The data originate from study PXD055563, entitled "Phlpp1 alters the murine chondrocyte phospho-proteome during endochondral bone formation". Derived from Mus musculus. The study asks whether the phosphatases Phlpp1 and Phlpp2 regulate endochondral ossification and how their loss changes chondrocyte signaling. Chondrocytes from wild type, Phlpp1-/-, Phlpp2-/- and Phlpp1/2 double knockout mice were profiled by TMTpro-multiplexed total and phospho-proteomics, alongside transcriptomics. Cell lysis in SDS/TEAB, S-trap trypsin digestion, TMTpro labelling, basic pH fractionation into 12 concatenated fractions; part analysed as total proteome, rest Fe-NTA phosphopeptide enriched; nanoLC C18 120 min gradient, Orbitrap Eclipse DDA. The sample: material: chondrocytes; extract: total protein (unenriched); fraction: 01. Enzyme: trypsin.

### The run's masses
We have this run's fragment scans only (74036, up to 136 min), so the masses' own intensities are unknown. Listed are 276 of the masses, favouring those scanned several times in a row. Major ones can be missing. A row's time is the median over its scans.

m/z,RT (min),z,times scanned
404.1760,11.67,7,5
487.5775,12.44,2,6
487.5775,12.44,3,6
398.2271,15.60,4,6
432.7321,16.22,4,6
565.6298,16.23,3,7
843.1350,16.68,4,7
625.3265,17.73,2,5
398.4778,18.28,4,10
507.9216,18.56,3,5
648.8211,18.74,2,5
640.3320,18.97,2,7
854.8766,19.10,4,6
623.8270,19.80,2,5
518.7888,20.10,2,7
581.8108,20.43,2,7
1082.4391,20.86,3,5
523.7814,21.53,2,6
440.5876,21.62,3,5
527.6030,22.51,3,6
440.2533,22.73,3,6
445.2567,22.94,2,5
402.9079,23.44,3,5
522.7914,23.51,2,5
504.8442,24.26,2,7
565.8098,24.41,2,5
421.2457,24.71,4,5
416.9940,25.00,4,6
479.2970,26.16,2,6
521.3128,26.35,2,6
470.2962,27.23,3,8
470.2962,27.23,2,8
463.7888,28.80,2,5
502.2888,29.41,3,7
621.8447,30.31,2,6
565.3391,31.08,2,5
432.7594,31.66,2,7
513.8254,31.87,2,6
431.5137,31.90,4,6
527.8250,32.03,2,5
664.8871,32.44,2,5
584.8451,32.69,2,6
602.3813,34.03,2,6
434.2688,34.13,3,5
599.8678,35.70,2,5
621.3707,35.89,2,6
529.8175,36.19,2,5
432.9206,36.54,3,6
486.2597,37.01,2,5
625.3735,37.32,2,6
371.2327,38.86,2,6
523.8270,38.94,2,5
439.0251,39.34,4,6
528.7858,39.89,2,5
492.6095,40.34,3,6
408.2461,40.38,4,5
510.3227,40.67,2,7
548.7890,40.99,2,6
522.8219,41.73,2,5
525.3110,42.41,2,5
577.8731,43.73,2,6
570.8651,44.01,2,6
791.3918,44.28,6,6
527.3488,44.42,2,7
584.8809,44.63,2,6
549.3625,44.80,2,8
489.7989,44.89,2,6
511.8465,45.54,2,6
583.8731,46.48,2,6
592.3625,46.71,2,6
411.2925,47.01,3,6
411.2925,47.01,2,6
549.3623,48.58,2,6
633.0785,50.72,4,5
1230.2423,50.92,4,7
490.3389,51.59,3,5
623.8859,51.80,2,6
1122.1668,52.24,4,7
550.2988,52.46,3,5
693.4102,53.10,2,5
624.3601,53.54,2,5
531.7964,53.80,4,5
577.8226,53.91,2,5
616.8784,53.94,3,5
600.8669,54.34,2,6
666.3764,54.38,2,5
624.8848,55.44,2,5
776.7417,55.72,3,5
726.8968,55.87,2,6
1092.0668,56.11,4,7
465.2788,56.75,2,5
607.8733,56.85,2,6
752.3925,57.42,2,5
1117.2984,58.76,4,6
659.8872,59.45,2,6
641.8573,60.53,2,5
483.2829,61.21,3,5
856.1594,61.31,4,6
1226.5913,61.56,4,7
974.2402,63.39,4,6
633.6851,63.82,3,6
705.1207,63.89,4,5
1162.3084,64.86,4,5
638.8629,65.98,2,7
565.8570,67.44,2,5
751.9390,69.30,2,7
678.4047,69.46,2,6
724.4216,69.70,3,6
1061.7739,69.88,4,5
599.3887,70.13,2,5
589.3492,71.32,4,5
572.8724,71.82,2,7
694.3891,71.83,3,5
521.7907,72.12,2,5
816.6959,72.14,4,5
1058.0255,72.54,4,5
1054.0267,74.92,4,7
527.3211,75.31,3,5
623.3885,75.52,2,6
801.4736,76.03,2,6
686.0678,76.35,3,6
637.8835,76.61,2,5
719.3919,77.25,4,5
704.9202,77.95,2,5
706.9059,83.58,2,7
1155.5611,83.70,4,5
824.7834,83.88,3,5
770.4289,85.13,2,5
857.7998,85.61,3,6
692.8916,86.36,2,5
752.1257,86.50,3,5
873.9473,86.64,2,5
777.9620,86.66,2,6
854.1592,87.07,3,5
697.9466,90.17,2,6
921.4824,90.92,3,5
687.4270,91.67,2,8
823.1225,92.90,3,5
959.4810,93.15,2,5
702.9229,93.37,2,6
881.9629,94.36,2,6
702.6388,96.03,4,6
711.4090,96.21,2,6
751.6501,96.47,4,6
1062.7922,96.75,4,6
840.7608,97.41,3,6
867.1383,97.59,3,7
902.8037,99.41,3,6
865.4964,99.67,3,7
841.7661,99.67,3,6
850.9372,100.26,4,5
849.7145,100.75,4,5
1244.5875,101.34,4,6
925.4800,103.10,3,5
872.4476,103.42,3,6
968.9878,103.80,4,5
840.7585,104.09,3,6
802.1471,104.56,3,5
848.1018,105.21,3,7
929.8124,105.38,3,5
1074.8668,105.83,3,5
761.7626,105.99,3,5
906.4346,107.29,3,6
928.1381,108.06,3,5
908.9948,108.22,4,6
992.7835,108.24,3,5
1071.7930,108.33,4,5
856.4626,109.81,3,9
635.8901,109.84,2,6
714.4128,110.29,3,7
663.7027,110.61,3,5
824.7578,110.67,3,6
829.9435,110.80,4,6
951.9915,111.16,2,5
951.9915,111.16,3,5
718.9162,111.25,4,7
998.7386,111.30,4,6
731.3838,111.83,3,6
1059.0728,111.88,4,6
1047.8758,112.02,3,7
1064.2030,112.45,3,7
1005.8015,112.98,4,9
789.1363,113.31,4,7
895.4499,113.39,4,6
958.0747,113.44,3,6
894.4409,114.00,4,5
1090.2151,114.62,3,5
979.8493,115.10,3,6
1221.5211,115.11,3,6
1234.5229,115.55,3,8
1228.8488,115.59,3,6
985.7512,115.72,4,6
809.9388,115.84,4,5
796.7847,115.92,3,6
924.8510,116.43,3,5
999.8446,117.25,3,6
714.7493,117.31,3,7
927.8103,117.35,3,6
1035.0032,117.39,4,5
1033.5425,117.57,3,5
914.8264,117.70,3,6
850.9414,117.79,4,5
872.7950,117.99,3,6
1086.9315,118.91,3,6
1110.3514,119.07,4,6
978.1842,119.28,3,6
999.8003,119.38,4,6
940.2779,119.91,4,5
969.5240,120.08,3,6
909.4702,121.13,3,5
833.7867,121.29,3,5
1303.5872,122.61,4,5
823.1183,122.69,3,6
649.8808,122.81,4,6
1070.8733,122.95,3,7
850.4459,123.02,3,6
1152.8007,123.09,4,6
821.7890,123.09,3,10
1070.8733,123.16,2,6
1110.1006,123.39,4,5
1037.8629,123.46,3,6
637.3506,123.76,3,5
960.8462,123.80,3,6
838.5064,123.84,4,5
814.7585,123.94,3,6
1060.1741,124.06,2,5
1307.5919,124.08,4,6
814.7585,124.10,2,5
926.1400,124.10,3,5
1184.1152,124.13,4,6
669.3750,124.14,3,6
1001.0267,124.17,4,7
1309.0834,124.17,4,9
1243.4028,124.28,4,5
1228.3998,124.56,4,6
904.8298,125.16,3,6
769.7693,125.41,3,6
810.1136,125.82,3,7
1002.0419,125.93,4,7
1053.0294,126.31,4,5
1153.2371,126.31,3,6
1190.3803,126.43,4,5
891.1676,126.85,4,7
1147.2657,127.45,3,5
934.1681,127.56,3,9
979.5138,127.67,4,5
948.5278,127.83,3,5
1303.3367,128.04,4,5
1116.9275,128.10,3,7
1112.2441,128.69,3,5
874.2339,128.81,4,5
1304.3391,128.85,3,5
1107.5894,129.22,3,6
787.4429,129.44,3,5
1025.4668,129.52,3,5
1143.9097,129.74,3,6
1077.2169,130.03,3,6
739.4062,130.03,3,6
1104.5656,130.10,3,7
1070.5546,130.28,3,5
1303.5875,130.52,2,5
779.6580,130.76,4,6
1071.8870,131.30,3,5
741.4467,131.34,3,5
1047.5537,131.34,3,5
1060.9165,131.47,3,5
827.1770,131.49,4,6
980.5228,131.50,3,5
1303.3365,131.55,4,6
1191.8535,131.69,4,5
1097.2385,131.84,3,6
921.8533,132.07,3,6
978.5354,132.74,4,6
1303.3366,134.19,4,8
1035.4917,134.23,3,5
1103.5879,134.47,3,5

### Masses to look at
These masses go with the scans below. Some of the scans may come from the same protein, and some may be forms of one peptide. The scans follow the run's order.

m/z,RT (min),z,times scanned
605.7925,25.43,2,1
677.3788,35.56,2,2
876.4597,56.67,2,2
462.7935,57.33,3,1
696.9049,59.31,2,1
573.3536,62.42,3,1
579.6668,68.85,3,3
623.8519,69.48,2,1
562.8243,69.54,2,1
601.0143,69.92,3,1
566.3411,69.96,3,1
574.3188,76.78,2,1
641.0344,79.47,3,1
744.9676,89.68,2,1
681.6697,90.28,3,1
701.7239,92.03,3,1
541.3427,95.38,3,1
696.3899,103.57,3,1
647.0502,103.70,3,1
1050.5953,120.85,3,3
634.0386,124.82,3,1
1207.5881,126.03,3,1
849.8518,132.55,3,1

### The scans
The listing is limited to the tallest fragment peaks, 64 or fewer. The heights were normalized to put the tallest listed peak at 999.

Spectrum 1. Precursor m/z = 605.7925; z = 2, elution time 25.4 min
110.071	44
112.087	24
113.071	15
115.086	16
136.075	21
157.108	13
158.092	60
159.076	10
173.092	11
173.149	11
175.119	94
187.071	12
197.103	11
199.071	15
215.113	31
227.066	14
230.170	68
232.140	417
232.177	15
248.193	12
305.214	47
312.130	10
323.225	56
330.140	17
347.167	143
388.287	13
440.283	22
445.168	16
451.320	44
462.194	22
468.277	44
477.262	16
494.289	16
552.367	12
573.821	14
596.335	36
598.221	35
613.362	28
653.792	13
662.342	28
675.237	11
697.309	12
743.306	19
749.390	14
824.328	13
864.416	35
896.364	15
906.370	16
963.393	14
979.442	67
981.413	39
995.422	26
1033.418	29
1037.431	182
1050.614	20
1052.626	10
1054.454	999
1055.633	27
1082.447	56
Labelled peaks: 175.119 -> y1, 232.140 -> y2, 347.167 -> y3, 462.194 -> y4, 743.306 -> y6, 468.277 -> b1, 596.335 -> b2, 749.390 -> b3, 864.416 -> b4, 979.442 -> b5, 157.108 -> y1-H2O, 158.092 -> y1-NH3, 215.113 -> y2-NH3, 330.140 -> y3-NH3, 445.168 -> y4-NH3, 598.221 -> y5-NH3, 440.283 -> a1, 110.071 -> immonium H, 112.087 -> immonium R-NH3, 136.075 -> immonium Y, 305.214 -> whole tag
ID: [TMTpro]-YQH[Oxidation]DDGR, probable
From: Glia maturation factor beta (Gmfb, Q9CQI3)

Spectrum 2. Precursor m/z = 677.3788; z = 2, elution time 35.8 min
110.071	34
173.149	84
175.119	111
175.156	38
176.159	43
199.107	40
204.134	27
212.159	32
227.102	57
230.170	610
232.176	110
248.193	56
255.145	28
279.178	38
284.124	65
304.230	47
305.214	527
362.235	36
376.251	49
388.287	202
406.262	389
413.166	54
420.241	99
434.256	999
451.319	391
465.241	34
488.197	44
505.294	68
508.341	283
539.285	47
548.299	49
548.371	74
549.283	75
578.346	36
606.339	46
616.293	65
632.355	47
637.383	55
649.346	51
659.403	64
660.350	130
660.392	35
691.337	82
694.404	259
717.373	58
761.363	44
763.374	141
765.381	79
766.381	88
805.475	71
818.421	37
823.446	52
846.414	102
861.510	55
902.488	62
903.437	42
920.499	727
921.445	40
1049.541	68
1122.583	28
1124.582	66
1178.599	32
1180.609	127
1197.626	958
Labelled peaks: 451.319 -> y1, 508.341 -> y2, 637.383 -> y3, 694.404 -> y4, 823.446 -> y5, 920.499 -> y6, 434.256 -> b1, 660.350 -> b3, 717.373 -> b4, 846.414 -> b5, 903.437 -> b6, 902.488 -> y6-H2O, 406.262 -> a1, 632.355 -> a3, 818.421 -> a5, 199.107 -> internal PE-CO, 227.102 -> internal PE, 284.124 -> internal PEG, 413.166 -> internal PEGE, 305.214 -> whole tag
ID: [TMTpro]-EPEGEGK[TMTpro], confident
From: Proliferation marker protein Ki-67 (Mki67, E9PVX6)

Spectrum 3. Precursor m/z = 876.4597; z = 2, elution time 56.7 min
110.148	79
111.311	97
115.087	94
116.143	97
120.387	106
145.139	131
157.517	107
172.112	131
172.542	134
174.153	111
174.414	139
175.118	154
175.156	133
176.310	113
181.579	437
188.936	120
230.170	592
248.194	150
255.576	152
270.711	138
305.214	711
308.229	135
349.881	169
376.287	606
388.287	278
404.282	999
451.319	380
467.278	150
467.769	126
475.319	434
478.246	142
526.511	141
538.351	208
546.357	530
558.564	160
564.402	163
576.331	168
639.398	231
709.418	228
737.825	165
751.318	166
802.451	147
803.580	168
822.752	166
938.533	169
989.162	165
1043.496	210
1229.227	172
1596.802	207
Labelled peaks: 451.319 -> y1, 538.351 -> y2, 639.398 -> y3, 1043.496 -> y6, 404.282 -> b1, 475.319 -> b2, 546.357 -> b3, 709.418 -> b4, 376.287 -> a1, 305.214 -> whole tag
ID: [TMTpro]-VAAYC[Carbamidomethyl]EDTSK[TMTpro], confident
From: All-trans retinoic acid-induced differentiation factor (Atraid, Q6PGD0)

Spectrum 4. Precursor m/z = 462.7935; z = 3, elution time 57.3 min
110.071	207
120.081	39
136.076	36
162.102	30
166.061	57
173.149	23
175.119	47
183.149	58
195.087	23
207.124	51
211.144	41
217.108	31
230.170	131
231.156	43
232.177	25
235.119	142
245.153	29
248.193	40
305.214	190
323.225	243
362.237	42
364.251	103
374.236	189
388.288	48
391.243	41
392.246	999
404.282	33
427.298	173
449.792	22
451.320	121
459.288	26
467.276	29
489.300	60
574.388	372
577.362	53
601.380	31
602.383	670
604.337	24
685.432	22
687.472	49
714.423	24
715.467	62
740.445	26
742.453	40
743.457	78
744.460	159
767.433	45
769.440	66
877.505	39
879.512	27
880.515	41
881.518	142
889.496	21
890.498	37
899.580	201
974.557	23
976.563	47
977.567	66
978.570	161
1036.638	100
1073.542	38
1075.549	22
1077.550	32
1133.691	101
Labelled peaks: no assignments
ID: no reliable match

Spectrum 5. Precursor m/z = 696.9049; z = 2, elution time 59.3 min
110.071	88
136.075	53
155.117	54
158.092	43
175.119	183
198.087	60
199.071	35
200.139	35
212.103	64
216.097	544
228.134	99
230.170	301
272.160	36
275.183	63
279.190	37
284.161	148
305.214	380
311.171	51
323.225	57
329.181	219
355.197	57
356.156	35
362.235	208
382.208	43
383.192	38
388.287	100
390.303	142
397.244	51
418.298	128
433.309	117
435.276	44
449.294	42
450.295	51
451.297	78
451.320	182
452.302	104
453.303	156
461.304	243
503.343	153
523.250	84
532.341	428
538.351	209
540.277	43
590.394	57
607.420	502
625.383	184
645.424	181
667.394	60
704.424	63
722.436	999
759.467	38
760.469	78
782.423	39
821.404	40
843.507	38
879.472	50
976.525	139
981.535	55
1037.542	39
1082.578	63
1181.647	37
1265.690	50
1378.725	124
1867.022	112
Labelled peaks: 451.320 -> y1, 538.351 -> y2, 625.383 -> y3, 722.436 -> y4, 216.097 -> b2, 329.181 -> b3, 433.309 -> y1-H2O, 704.424 -> y4-H2O, 198.087 -> b2-H2O, 199.071 -> b2-NH3, 311.171 -> b3-H2O, 382.208 -> b4-H2O, 383.192 -> b4-NH3, 540.277 -> b6-H2O, 272.160 -> internal TGL, 355.197 -> internal GLPS, 305.214 -> whole tag
ID: TNLATGLPSSK[TMTpro], confident
From: Transmembrane protein 230 (Tmem230, Q8CIB6)

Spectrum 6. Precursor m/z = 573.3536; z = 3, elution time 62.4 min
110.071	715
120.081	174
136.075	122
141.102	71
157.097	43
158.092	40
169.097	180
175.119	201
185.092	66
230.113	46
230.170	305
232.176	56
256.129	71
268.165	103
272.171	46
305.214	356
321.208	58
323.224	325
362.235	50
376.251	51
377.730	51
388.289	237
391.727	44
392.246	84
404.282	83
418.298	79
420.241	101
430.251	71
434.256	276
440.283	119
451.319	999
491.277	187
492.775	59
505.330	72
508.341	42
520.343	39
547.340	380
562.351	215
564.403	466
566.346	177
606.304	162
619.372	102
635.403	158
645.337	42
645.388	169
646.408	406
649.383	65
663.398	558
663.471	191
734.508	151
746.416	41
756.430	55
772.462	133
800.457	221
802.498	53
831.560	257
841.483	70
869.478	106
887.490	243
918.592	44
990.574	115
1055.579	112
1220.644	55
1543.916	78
Labelled peaks: 451.319 -> y1, 564.403 -> y2, 663.471 -> y3, 734.508 -> y4, 831.560 -> y5, 918.592 -> y6, 392.246 -> b1, 505.330 -> b2, 562.351 -> b3, 663.398 -> b4, 800.457 -> b5, 887.490 -> b6, 492.775 -> b7²⁺, 1055.579 -> b8, 645.388 -> b4-H2O, 391.727 -> b5-H2O²⁺, 869.478 -> b6-H2O, 635.403 -> a4, 772.462 -> a5, 141.102 -> internal PA-CO, 157.097 -> internal SP-CO, 169.097 -> internal PA, 185.092 -> internal SP, 256.129 -> internal SPA, 268.165 -> internal PAV, 110.071 -> immonium H, 305.214 -> whole tag
ID: [TMTpro]-SLGTHSPAVLK[TMTpro], confident
From: Proliferation marker protein Ki-67 (Mki67, E9PVX6)

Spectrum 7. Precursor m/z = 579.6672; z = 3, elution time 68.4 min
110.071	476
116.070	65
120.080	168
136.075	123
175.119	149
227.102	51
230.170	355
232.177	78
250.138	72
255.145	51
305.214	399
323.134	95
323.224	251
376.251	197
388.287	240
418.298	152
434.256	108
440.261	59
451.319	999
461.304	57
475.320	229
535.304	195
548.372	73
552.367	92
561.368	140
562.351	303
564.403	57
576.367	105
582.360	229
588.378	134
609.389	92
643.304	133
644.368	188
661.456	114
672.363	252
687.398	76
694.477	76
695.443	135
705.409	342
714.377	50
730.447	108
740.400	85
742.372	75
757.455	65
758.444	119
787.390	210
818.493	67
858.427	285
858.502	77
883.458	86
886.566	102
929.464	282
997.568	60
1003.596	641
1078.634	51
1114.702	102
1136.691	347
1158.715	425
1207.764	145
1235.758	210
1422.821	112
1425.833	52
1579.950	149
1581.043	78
Labelled peaks: 451.319 -> y1, 582.360 -> y2, 695.443 -> y3, 434.256 -> b1, 535.304 -> b2, 672.363 -> b3, 787.390 -> b4, 858.427 -> b5, 929.464 -> b6, 644.368 -> a3, 110.071 -> immonium H, 305.214 -> whole tag
ID: [TMTpro]-ETHN[Deamidated]AAIIMK[TMTpro], confident
From: Glia maturation factor beta (Gmfb, Q9CQI3)

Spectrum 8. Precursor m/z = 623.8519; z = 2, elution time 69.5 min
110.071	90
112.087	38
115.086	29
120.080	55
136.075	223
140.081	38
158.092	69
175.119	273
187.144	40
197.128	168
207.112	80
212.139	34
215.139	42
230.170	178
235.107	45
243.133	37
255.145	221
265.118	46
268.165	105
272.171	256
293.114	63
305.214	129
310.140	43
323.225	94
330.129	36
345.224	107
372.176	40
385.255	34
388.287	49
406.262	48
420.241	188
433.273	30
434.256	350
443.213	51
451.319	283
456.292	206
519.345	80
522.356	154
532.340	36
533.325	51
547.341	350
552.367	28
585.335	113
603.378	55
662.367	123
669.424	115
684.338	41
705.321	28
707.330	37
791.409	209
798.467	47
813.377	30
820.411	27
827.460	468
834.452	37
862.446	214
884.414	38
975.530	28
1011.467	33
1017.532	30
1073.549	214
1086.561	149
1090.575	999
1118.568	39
Labelled peaks: 175.119 -> y1, 272.171 -> y2, 385.255 -> y3, 456.292 -> y4, 585.335 -> y5, 827.460 -> y7, 420.241 -> b1, 533.325 -> b2, 662.367 -> b3, 791.409 -> b4, 862.446 -> b5, 975.530 -> b6, 158.092 -> y1-NH3, 255.145 -> y2-NH3, 834.452 -> a5, 330.129 -> internal EEA, 372.176 -> internal IEE, 443.213 -> internal IEEA, 112.087 -> immonium R-NH3, 305.214 -> whole tag
ID: [TMTpro]-DIEEAIPR, confident
From: Protein wntless homolog (Wls, Q6DID7)

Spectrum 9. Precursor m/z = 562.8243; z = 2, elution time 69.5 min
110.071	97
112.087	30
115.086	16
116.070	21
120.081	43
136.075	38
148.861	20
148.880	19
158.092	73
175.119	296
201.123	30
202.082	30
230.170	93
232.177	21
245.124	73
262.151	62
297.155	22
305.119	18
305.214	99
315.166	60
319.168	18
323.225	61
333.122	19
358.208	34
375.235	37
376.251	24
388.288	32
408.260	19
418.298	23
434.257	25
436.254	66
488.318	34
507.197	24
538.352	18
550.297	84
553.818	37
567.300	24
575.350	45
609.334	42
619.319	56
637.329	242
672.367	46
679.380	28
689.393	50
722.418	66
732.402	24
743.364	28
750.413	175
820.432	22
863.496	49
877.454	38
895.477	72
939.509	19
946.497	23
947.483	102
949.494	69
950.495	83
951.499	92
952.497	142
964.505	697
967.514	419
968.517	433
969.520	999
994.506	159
Labelled peaks: 175.119 -> y1, 262.151 -> y2, 375.235 -> y3, 488.318 -> y4, 575.350 -> y5, 689.393 -> y6, 436.254 -> b1, 550.297 -> b2, 637.329 -> b3, 750.413 -> b4, 863.496 -> b5, 158.092 -> y1-NH3, 245.124 -> y2-NH3, 358.208 -> y3-NH3, 672.367 -> y6-NH3, 619.319 -> b3-H2O, 732.402 -> b4-H2O, 408.260 -> a1, 609.334 -> a3, 722.418 -> a4, 553.818 -> precursor-H2O²⁺, 297.155 -> internal NSL-H2O, 315.166 -> internal NSL, 112.087 -> immonium R-NH3, 305.214 -> whole tag
ID: [TMTpro]-MNSLLSR, confident
From: Adipocyte-related X-chromosome expressed sequence 1 (Arxes1, C0HK79)

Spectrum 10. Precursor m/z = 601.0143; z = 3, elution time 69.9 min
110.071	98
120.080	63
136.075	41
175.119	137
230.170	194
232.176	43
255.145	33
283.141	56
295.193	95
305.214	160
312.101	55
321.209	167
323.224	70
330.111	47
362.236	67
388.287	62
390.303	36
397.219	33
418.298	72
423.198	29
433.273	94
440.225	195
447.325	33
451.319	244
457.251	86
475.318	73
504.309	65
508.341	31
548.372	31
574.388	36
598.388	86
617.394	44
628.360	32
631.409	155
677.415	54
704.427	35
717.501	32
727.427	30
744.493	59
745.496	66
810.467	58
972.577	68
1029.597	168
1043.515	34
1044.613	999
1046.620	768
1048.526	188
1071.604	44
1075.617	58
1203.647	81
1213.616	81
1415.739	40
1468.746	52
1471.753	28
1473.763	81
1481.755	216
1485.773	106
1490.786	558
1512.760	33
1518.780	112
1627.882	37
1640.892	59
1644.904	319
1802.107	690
Labelled peaks: 451.319 -> y1, 598.388 -> y2, 810.467 -> y4, 433.273 -> b1, 504.309 -> b2, 617.394 -> b3, 704.427 -> b4, 1203.647 -> b8, 397.219 -> y4-NH3²⁺, 120.080 -> immonium F, 305.214 -> whole tag
ID: [TMTpro]-QAISMRPDFK[TMTpro], probable
From: Protein O-mannosyl-transferase TMTC3 (Tmtc3, Q8BRH0)
Another precursor seems to contribute: [TMTpro]-GIVGLPGQR (2+, m/z 600.87): 175.119 -> y1, 457.251 -> y4, 475.318 -> b2, 574.388 -> b3, 631.409 -> b4, 744.493 -> b5

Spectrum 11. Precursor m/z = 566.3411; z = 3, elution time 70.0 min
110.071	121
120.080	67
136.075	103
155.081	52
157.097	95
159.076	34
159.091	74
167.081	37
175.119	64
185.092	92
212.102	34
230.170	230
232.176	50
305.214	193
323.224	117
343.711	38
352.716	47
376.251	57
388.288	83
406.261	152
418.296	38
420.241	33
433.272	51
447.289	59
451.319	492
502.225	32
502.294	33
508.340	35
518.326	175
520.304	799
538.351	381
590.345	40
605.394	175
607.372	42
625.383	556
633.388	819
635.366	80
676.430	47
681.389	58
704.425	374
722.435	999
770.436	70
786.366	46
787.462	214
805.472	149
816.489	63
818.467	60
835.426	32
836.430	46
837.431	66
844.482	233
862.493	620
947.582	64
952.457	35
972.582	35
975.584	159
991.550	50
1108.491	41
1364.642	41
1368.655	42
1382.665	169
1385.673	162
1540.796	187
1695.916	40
Compared with scan 5, the neutral mass is about 304.21 Da heavier. Recurring here: that scan's y1, y2, y3 and y4. Shifted by that mass: that scan's b2 to 520.304, b3 to 633.388.
Labelled peaks: 451.319 -> y1, 538.351 -> y2, 625.383 -> y3, 722.435 -> y4, 406.261 -> b1, 520.304 -> b2, 633.388 -> b3, 704.425 -> b4, 805.472 -> b5, 862.493 -> b6, 975.584 -> b7, 607.372 -> y3-H2O, 352.716 -> y4-H2O²⁺, 502.294 -> b2-H2O, 787.462 -> b5-H2O, 844.482 -> b6-H2O, 605.394 -> a3, 676.430 -> a4, 947.582 -> a7, 157.097 -> internal PS-CO, 159.076 -> internal TG, 167.081 -> internal PS-H2O, 185.092 -> internal PS, 305.214 -> whole tag
ID: [TMTpro]-TNLATGLPSSK[TMTpro], confident
From: Transmembrane protein 230 (Tmem230, Q8CIB6)

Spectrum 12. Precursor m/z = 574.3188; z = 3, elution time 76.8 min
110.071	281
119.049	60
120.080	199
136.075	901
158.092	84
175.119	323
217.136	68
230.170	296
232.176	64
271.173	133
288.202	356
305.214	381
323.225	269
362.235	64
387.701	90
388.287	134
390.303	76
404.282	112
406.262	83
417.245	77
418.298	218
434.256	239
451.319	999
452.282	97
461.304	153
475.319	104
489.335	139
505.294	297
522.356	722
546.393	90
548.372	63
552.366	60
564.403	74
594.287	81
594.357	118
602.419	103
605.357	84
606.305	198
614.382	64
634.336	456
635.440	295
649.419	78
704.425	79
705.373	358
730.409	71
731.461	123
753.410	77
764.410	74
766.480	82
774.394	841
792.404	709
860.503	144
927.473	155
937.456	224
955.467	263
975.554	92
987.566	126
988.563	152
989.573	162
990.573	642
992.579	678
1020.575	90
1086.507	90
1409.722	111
Labelled peaks: 451.319 -> y1, 522.356 -> y2, 635.440 -> y3, 766.480 -> y4, 434.256 -> b1, 505.294 -> b2, 634.336 -> b3, 705.373 -> b4, 792.404 -> b5, 955.467 -> b6, 1086.507 -> b7, 774.394 -> b5-H2O, 937.456 -> b6-H2O, 406.262 -> a1, 764.410 -> a5, 927.473 -> a6, 136.075 -> immonium Y, 305.214 -> whole tag
ID: [TMTpro]-EAEASYMLAK[TMTpro], confident
From: Protein O-mannosyl-transferase TMTC3 (Tmtc3, Q8BRH0)

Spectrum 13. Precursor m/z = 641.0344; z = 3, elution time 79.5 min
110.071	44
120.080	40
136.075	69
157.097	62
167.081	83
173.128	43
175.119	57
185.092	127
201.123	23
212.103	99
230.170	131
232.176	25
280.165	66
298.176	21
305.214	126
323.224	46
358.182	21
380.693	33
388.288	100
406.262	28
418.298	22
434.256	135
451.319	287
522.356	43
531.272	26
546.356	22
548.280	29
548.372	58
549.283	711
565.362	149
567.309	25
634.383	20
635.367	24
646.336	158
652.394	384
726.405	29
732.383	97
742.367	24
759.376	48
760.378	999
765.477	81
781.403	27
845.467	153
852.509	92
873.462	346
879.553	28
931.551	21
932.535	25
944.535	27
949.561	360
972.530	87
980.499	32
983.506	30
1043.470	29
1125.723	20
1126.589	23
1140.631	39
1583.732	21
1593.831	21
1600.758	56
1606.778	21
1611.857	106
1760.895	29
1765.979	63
Labelled peaks: 451.319 -> y1, 565.362 -> y2, 652.394 -> y3, 765.477 -> y4, 852.509 -> y5, 949.561 -> y6, 434.256 -> b1, 549.283 -> b2, 646.336 -> b3, 760.378 -> b4, 873.462 -> b5, 972.530 -> b6, 634.383 -> y3-H2O, 931.551 -> y6-H2O, 932.535 -> y6-NH3, 531.272 -> b2-H2O, 742.367 -> b4-H2O, 406.262 -> a1, 732.383 -> a4, 845.467 -> a5, 944.535 -> a6, 157.097 -> internal PS-CO, 167.081 -> internal PS-H2O, 173.128 -> internal SI-CO, 185.092 -> internal PS, 201.123 -> internal SI, 212.103 -> internal PN, 280.165 -> internal PSI-H2O, 298.176 -> internal PSI, 305.214 -> whole tag
ID: [TMTpro]-EDPNLVPSISNK[TMTpro], confident
From: Cytochrome c oxidase subunit 5B, mitochondrial (Cox5b, P19536)

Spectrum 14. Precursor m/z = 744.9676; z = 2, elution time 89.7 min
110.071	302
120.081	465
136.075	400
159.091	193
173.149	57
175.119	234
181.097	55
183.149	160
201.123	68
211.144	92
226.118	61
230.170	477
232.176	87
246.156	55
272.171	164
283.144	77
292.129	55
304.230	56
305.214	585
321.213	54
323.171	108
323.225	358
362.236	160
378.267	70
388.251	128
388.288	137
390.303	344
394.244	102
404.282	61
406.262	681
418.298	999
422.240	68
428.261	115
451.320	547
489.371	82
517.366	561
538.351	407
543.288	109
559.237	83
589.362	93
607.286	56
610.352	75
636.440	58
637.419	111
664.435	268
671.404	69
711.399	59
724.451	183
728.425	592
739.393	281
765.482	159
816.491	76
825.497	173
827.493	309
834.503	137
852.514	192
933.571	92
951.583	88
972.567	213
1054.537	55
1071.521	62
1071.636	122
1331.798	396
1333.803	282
Labelled peaks: 451.320 -> y1, 538.351 -> y2, 637.419 -> y3, 724.451 -> y4, 825.497 -> y5, 972.567 -> y6, 1071.636 -> y7, 418.298 -> b1, 517.366 -> b2, 664.435 -> b3, 765.482 -> b4, 852.514 -> b5, 951.583 -> b6, 834.503 -> b5-H2O, 933.571 -> b6-H2O, 390.303 -> a1, 489.371 -> a2, 636.440 -> a3, 120.081 -> immonium F, 305.214 -> whole tag
ID: [TMTpro]-LVFTSVSK[TMTpro], confident
From: Sushi domain containing 5 (Susd5, G3UW60)

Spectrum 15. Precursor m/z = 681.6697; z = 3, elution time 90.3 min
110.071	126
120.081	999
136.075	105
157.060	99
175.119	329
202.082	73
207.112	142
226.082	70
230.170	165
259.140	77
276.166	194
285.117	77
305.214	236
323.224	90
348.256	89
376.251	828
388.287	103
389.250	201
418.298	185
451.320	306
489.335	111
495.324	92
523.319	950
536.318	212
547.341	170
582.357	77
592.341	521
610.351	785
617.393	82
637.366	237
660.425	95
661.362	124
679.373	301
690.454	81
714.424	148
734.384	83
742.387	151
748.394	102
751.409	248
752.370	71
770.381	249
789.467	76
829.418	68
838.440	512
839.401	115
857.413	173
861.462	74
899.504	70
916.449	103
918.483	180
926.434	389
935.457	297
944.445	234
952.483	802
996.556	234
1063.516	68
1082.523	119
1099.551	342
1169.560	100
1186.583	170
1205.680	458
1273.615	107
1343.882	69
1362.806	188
Labelled peaks: 175.119 -> y1, 276.166 -> y2, 389.250 -> y3, 536.318 -> y4, 637.366 -> y5, 751.409 -> y6, 838.440 -> y7, 952.483 -> y8, 1099.551 -> y9, 1186.583 -> y10, 1273.615 -> y11, 376.251 -> b1, 523.319 -> b2, 610.351 -> b3, 770.381 -> b4, 857.413 -> b5, 944.445 -> b6, 259.140 -> y2-NH3, 734.384 -> y6-NH3, 935.457 -> y8-NH3, 1082.523 -> y9-NH3, 1169.560 -> y10-NH3, 592.341 -> b3-H2O, 752.370 -> b4-H2O, 839.401 -> b5-H2O, 926.434 -> b6-H2O, 348.256 -> a1, 495.324 -> a2, 582.357 -> a3, 742.387 -> a4, 829.418 -> a5, 916.449 -> a6, 202.082 -> internal NS, 120.081 -> immonium F, 305.214 -> whole tag
ID: [TMTpro]-AFSC[Carbamidomethyl]SSFNSNTFLTR, confident
From: Ran GTPase-activating protein 1 (Rangap1, P46061)

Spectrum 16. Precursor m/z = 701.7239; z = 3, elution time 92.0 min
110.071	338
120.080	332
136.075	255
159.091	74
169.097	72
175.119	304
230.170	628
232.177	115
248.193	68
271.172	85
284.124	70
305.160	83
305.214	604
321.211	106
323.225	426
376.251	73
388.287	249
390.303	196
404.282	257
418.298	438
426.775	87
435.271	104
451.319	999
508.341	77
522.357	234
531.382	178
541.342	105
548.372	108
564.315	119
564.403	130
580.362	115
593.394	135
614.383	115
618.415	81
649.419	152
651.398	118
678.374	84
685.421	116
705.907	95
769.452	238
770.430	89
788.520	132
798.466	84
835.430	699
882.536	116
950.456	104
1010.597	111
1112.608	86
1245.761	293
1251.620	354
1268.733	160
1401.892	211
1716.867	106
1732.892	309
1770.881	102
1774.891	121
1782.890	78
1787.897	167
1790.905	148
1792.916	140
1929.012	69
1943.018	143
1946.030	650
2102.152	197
Labelled peaks: 175.119 -> y1, 435.271 -> y3, 564.315 -> y4, 835.430 -> y7, 950.456 -> y8, 1251.620 -> y11, 426.775 -> b2²⁺, 1268.733 -> b6, 705.907 -> b8²⁺, 770.430 -> b9²⁺, 305.160 -> y2-NH3, 120.080 -> immonium F, 305.214 -> whole tag
ID: [TMTpro]-K[TMTpro]DSTLDAAEEIFR, confident
From: Kynurenine--oxoglutarate transaminase 3 (Kyat3, Q71RI9)

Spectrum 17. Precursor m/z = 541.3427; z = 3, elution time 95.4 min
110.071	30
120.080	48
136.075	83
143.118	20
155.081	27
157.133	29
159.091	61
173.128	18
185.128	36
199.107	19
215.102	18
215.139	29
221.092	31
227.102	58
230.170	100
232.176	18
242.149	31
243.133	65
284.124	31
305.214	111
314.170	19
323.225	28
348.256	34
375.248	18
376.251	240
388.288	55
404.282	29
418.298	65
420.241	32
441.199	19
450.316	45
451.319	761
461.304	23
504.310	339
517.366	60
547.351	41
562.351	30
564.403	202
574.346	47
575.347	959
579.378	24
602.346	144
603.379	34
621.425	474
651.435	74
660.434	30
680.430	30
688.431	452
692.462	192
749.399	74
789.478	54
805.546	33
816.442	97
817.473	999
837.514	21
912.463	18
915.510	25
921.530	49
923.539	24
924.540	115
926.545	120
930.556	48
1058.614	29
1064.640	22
Labelled peaks: 451.319 -> y1, 564.403 -> y2, 621.425 -> y3, 692.462 -> y4, 805.546 -> y5, 376.251 -> b1, 504.310 -> b2, 575.347 -> b3, 688.431 -> b4, 817.473 -> b5, 930.556 -> b6, 1058.614 -> b8, 348.256 -> a1, 547.351 -> a3, 660.434 -> a4, 789.478 -> a5, 157.133 -> internal AL-CO, 185.128 -> internal AL, 215.139 -> internal LE-CO, 242.149 -> internal LAG, 243.133 -> internal LE, 314.170 -> internal ALE, 305.214 -> whole tag
ID: [TMTpro]-AQALELAGLK[TMTpro], confident
From: Proliferation marker protein Ki-67 (Mki67, E9PVX6)

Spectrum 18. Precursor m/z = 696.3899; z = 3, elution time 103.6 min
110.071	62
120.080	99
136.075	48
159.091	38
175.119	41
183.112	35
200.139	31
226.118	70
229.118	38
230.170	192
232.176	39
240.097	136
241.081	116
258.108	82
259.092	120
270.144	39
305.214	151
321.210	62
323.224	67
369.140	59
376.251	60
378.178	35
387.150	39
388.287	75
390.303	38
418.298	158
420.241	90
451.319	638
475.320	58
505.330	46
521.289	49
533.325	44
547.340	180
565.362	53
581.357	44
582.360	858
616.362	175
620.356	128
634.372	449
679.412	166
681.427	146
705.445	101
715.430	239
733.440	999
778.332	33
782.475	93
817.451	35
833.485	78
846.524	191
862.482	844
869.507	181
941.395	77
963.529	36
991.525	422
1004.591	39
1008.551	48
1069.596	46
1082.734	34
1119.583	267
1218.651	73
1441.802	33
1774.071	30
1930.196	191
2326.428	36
Labelled peaks: 451.319 -> y1, 582.360 -> y2, 681.427 -> y3, 782.475 -> y4, 869.507 -> y5, 418.298 -> b1, 547.340 -> b2, 634.372 -> b3, 733.440 -> b4, 862.482 -> b5, 991.525 -> b6, 1119.583 -> b7, 1218.651 -> b8, 616.362 -> b3-H2O, 715.430 -> b4-H2O, 390.303 -> a1, 705.445 -> a4, 963.529 -> a6, 229.118 -> internal VE, 240.097 -> internal EQ-H2O, 241.081 -> internal EE-H2O, 258.108 -> internal EQ, 259.092 -> internal EE, 369.140 -> internal EEQ-H2O, 387.150 -> internal EEQ, 305.214 -> whole tag
ID: [TMTpro]-LESVEEQVSTVMK[TMTpro], confident
From: Proliferation marker protein Ki-67 (Mki67, E9PVX6)

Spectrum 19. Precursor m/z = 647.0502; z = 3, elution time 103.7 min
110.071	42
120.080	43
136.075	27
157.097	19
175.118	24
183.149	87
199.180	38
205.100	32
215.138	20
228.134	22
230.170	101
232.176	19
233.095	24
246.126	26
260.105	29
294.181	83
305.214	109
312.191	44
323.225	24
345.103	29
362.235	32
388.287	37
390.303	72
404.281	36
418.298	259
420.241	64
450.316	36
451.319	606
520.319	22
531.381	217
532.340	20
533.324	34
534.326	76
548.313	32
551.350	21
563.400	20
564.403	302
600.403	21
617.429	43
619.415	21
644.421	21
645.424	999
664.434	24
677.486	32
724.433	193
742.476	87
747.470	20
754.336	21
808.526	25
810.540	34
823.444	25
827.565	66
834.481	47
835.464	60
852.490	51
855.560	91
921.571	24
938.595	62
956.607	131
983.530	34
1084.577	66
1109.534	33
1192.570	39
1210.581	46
Labelled peaks: 451.319 -> y1, 564.403 -> y2, 724.433 -> y3, 852.490 -> y4, 983.530 -> y5, 1084.577 -> y6, 418.298 -> b1, 531.381 -> b2, 645.424 -> b3, 742.476 -> b4, 855.560 -> b5, 956.607 -> b6, 834.481 -> y4-H2O, 835.464 -> y4-NH3, 938.595 -> b6-H2O, 390.303 -> a1, 617.429 -> a3, 827.565 -> a5, 205.100 -> internal TM-CO, 215.138 -> internal IT, 228.134 -> internal IN, 233.095 -> internal TM, 260.105 -> internal MQ, 294.181 -> internal PIT-H2O, 312.191 -> internal PIT, 305.214 -> whole tag
ID: [TMTpro]-IINPITMQC[Carbamidomethyl]IK[TMTpro], confident
From: Isoform 2 of Polycomb protein EED (Eed, Q921E6-2) (or a close relative)

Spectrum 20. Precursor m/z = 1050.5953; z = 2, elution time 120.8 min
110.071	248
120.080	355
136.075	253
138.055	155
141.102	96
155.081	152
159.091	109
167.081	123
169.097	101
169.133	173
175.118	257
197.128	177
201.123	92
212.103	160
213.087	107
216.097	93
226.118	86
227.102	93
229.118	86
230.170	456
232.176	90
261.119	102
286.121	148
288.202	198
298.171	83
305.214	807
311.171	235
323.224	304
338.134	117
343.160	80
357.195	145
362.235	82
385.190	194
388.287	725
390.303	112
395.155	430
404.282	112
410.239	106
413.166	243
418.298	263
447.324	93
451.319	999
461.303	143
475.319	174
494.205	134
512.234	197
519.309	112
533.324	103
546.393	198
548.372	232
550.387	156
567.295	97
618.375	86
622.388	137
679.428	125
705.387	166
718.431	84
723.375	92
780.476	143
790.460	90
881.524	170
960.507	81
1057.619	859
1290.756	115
Labelled peaks: no assignments
ID: no reliable match

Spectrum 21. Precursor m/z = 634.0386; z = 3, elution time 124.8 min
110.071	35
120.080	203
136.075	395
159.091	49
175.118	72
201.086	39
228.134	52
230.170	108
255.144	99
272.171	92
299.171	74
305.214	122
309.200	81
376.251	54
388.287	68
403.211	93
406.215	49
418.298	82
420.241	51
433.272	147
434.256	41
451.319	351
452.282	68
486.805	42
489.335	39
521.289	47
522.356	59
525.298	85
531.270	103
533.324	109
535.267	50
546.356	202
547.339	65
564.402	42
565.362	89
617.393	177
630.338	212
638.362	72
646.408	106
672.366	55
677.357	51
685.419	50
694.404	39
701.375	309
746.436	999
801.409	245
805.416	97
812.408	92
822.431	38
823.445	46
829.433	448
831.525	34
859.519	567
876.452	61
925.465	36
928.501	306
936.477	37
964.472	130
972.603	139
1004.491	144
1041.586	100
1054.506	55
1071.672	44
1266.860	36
Labelled peaks: 175.118 -> y1, 272.171 -> y2, 403.211 -> y3, 531.270 -> y4, 630.338 -> y5, 701.375 -> y6, 829.433 -> y7, 928.501 -> y8, 1041.586 -> y9, 433.272 -> b1, 546.356 -> b2, 617.393 -> b3, 746.436 -> b4, 859.519 -> b5, 972.603 -> b6, 1071.672 -> b7, 255.144 -> y2-NH3, 812.408 -> y7-NH3, 831.525 -> a5, 201.086 -> internal AE, 228.134 -> internal VQ, 299.171 -> internal VQA, 305.214 -> whole tag
ID: [TMTpro]-QLAELLVQAVQMPR, confident
From: DNA-directed RNA polymerase, mitochondrial (Polrmt, Q8BKF1)

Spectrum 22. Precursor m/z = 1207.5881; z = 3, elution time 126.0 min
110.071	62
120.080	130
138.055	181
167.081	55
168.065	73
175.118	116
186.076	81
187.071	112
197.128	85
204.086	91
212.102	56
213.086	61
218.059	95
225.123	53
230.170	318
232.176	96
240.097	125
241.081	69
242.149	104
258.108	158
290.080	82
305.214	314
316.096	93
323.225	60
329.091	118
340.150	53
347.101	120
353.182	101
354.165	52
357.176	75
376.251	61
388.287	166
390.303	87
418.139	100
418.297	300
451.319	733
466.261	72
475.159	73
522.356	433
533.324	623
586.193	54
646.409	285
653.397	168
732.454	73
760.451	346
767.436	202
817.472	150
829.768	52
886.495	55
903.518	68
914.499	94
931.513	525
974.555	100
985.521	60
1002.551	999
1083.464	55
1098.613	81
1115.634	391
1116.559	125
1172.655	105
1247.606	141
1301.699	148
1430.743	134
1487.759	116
Labelled peaks: 451.319 -> y1, 522.356 -> y2, 653.397 -> y3, 767.436 -> y4, 914.499 -> y5, 1116.559 -> y7, 1247.606 -> y8, 418.297 -> b1, 533.324 -> b2, 646.409 -> b3, 760.451 -> b4, 817.472 -> b5, 931.513 -> b6, 1002.551 -> b7, 1115.634 -> b8, 1172.655 -> b9, 1301.699 -> b10, 1430.743 -> b11, 1487.759 -> b12, 985.521 -> b7-NH3, 1098.613 -> b8-NH3, 390.303 -> a1, 732.454 -> a4, 903.518 -> a6, 974.555 -> a7, 187.071 -> internal GE, 218.059 -> internal GC[Carbamidomethyl], 240.097 -> internal EQ-H2O, 242.149 -> internal QL, 258.108 -> internal EQ, 290.080 -> internal C[Carbamidomethyl]E, 329.091 -> internal EGC[Carbamidomethyl]-H2O, 347.101 -> internal EGC[Carbamidomethyl], 357.176 -> internal QEV, 418.139 -> internal C[Carbamidomethyl]EQ, 475.159 -> internal GC[Carbamidomethyl]EQ, 120.080 -> immonium F, 305.214 -> whole tag
ID: [TMTpro]-LDLNGNALGEEGC[Carbamidomethyl]EQLQEVMDSFNMAK[TMTpro], confident
From: Ran GTPase-activating protein 1 (Rangap1, P46061)

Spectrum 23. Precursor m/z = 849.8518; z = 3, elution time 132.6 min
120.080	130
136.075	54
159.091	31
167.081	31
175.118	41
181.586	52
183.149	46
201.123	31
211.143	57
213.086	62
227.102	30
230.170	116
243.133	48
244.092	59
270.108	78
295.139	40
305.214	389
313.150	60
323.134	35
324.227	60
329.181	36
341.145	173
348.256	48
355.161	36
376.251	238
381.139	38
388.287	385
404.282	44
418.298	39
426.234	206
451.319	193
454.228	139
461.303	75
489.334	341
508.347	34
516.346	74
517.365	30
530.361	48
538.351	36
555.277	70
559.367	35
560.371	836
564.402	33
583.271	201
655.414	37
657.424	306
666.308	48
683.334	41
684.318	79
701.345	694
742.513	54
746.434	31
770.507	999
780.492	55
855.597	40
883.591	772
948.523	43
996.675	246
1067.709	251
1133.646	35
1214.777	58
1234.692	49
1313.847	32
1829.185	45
Labelled peaks: 701.345 -> y7, 1133.646 -> y8, 1234.692 -> y9, 376.251 -> b1, 489.334 -> b2, 560.371 -> b3, 657.424 -> b4, 770.507 -> b5, 883.591 -> b6, 996.675 -> b7, 1067.709 -> b8, 1214.777 -> b9, 1313.847 -> b10, 683.334 -> y7-H2O, 684.318 -> y7-NH3, 1829.185 -> b12-H2O, 348.256 -> a1, 742.513 -> a5, 855.597 -> a6, 183.149 -> internal PL-CO, 201.123 -> internal VT, 211.143 -> internal PL, 243.133 -> internal LE, 324.227 -> internal PLL, 508.347 -> internal PLLLA, 530.361 -> internal K[TMTpro]P, 655.414 -> internal PLLLAF, 780.492 -> internal FVTK[TMTpro], 120.080 -> immonium F, 305.214 -> whole tag
ID: [TMTpro]-ALAPLLLAFVTK[TMTpro]PNGALET, confident
From: Ran GTPase-activating protein 1 (Rangap1, P46061)

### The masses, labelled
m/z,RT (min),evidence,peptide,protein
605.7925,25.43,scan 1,[TMTpro]-YQH[Oxidation]DDGR,Gmfb
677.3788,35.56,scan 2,[TMTpro]-EPEGEGK[TMTpro],Mki67
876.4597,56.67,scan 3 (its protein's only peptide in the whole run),[TMTpro]-VAAYC[Carbamidomethyl]EDTSK[TMTpro],Atraid (rests on one peptide)
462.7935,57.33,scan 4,unlabelled,-
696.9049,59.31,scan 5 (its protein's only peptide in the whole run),TNLATGLPSSK[TMTpro],Tmem230 (rests on one peptide)
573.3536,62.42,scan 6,[TMTpro]-SLGTHSPAVLK[TMTpro],Mki67
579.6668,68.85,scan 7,[TMTpro]-ETHN[Deamidated]AAIIMK[TMTpro],Gmfb
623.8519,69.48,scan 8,[TMTpro]-DIEEAIPR,Wls
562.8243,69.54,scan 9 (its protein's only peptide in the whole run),[TMTpro]-MNSLLSR,Arxes1 (rests on one peptide)
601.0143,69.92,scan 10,[TMTpro]-QAISMRPDFK[TMTpro],Tmtc3
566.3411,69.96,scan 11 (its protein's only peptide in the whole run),[TMTpro]-TNLATGLPSSK[TMTpro],Tmem230 (rests on one peptide)
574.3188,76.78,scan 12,[TMTpro]-EAEASYMLAK[TMTpro],Tmtc3
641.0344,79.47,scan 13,[TMTpro]-EDPNLVPSISNK[TMTpro],Cox5b
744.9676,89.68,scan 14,[TMTpro]-LVFTSVSK[TMTpro],Susd5
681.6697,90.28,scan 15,[TMTpro]-AFSC[Carbamidomethyl]SSFNSNTFLTR,Rangap1
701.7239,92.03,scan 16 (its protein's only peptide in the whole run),[TMTpro]-K[TMTpro]DSTLDAAEEIFR,Kyat3 (rests on one peptide)
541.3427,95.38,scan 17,[TMTpro]-AQALELAGLK[TMTpro],Mki67
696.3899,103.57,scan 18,[TMTpro]-LESVEEQVSTVMK[TMTpro],Mki67
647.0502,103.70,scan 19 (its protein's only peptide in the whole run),[TMTpro]-IINPITMQC[Carbamidomethyl]IK[TMTpro],Eed (or a close relative) (rests on one peptide)
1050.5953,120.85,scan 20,unlabelled,-
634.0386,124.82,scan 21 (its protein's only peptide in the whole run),[TMTpro]-QLAELLVQAVQMPR,Polrmt (rests on one peptide)
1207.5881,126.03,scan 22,[TMTpro]-LDLNGNALGEEGC[Carbamidomethyl]EQLQEVMDSFNMAK[TMTpro],Rangap1
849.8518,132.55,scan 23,[TMTpro]-ALAPLLLAFVTK[TMTpro]PNGALET,Rangap1

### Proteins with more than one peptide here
- Scans 1 and 7: 2 peptides of Glia maturation factor beta (Gmfb, Q9CQI3). These scans cover residues 26-35 and 75-81 of its 142 residues.
- Scans 2, 6, 17 and 18: 4 peptides of Proliferation marker protein Ki-67 (Mki67, E9PVX6). These scans cover residues 498-508, 2473-2479, 2734-2743 and 2996-3008 of its 3177 residues.
- Scans 10 and 12: 2 peptides of Protein O-mannosyl-transferase TMTC3 (Tmtc3, Q8BRH0). These scans cover residues 503-512 and 559-568 of its 920 residues.
- Scans 15, 22 and 23: 3 peptides of Ran GTPase-activating protein 1 (Rangap1, P46061). These scans cover residues 326-352, 503-517 and 556-574 of its 589 residues.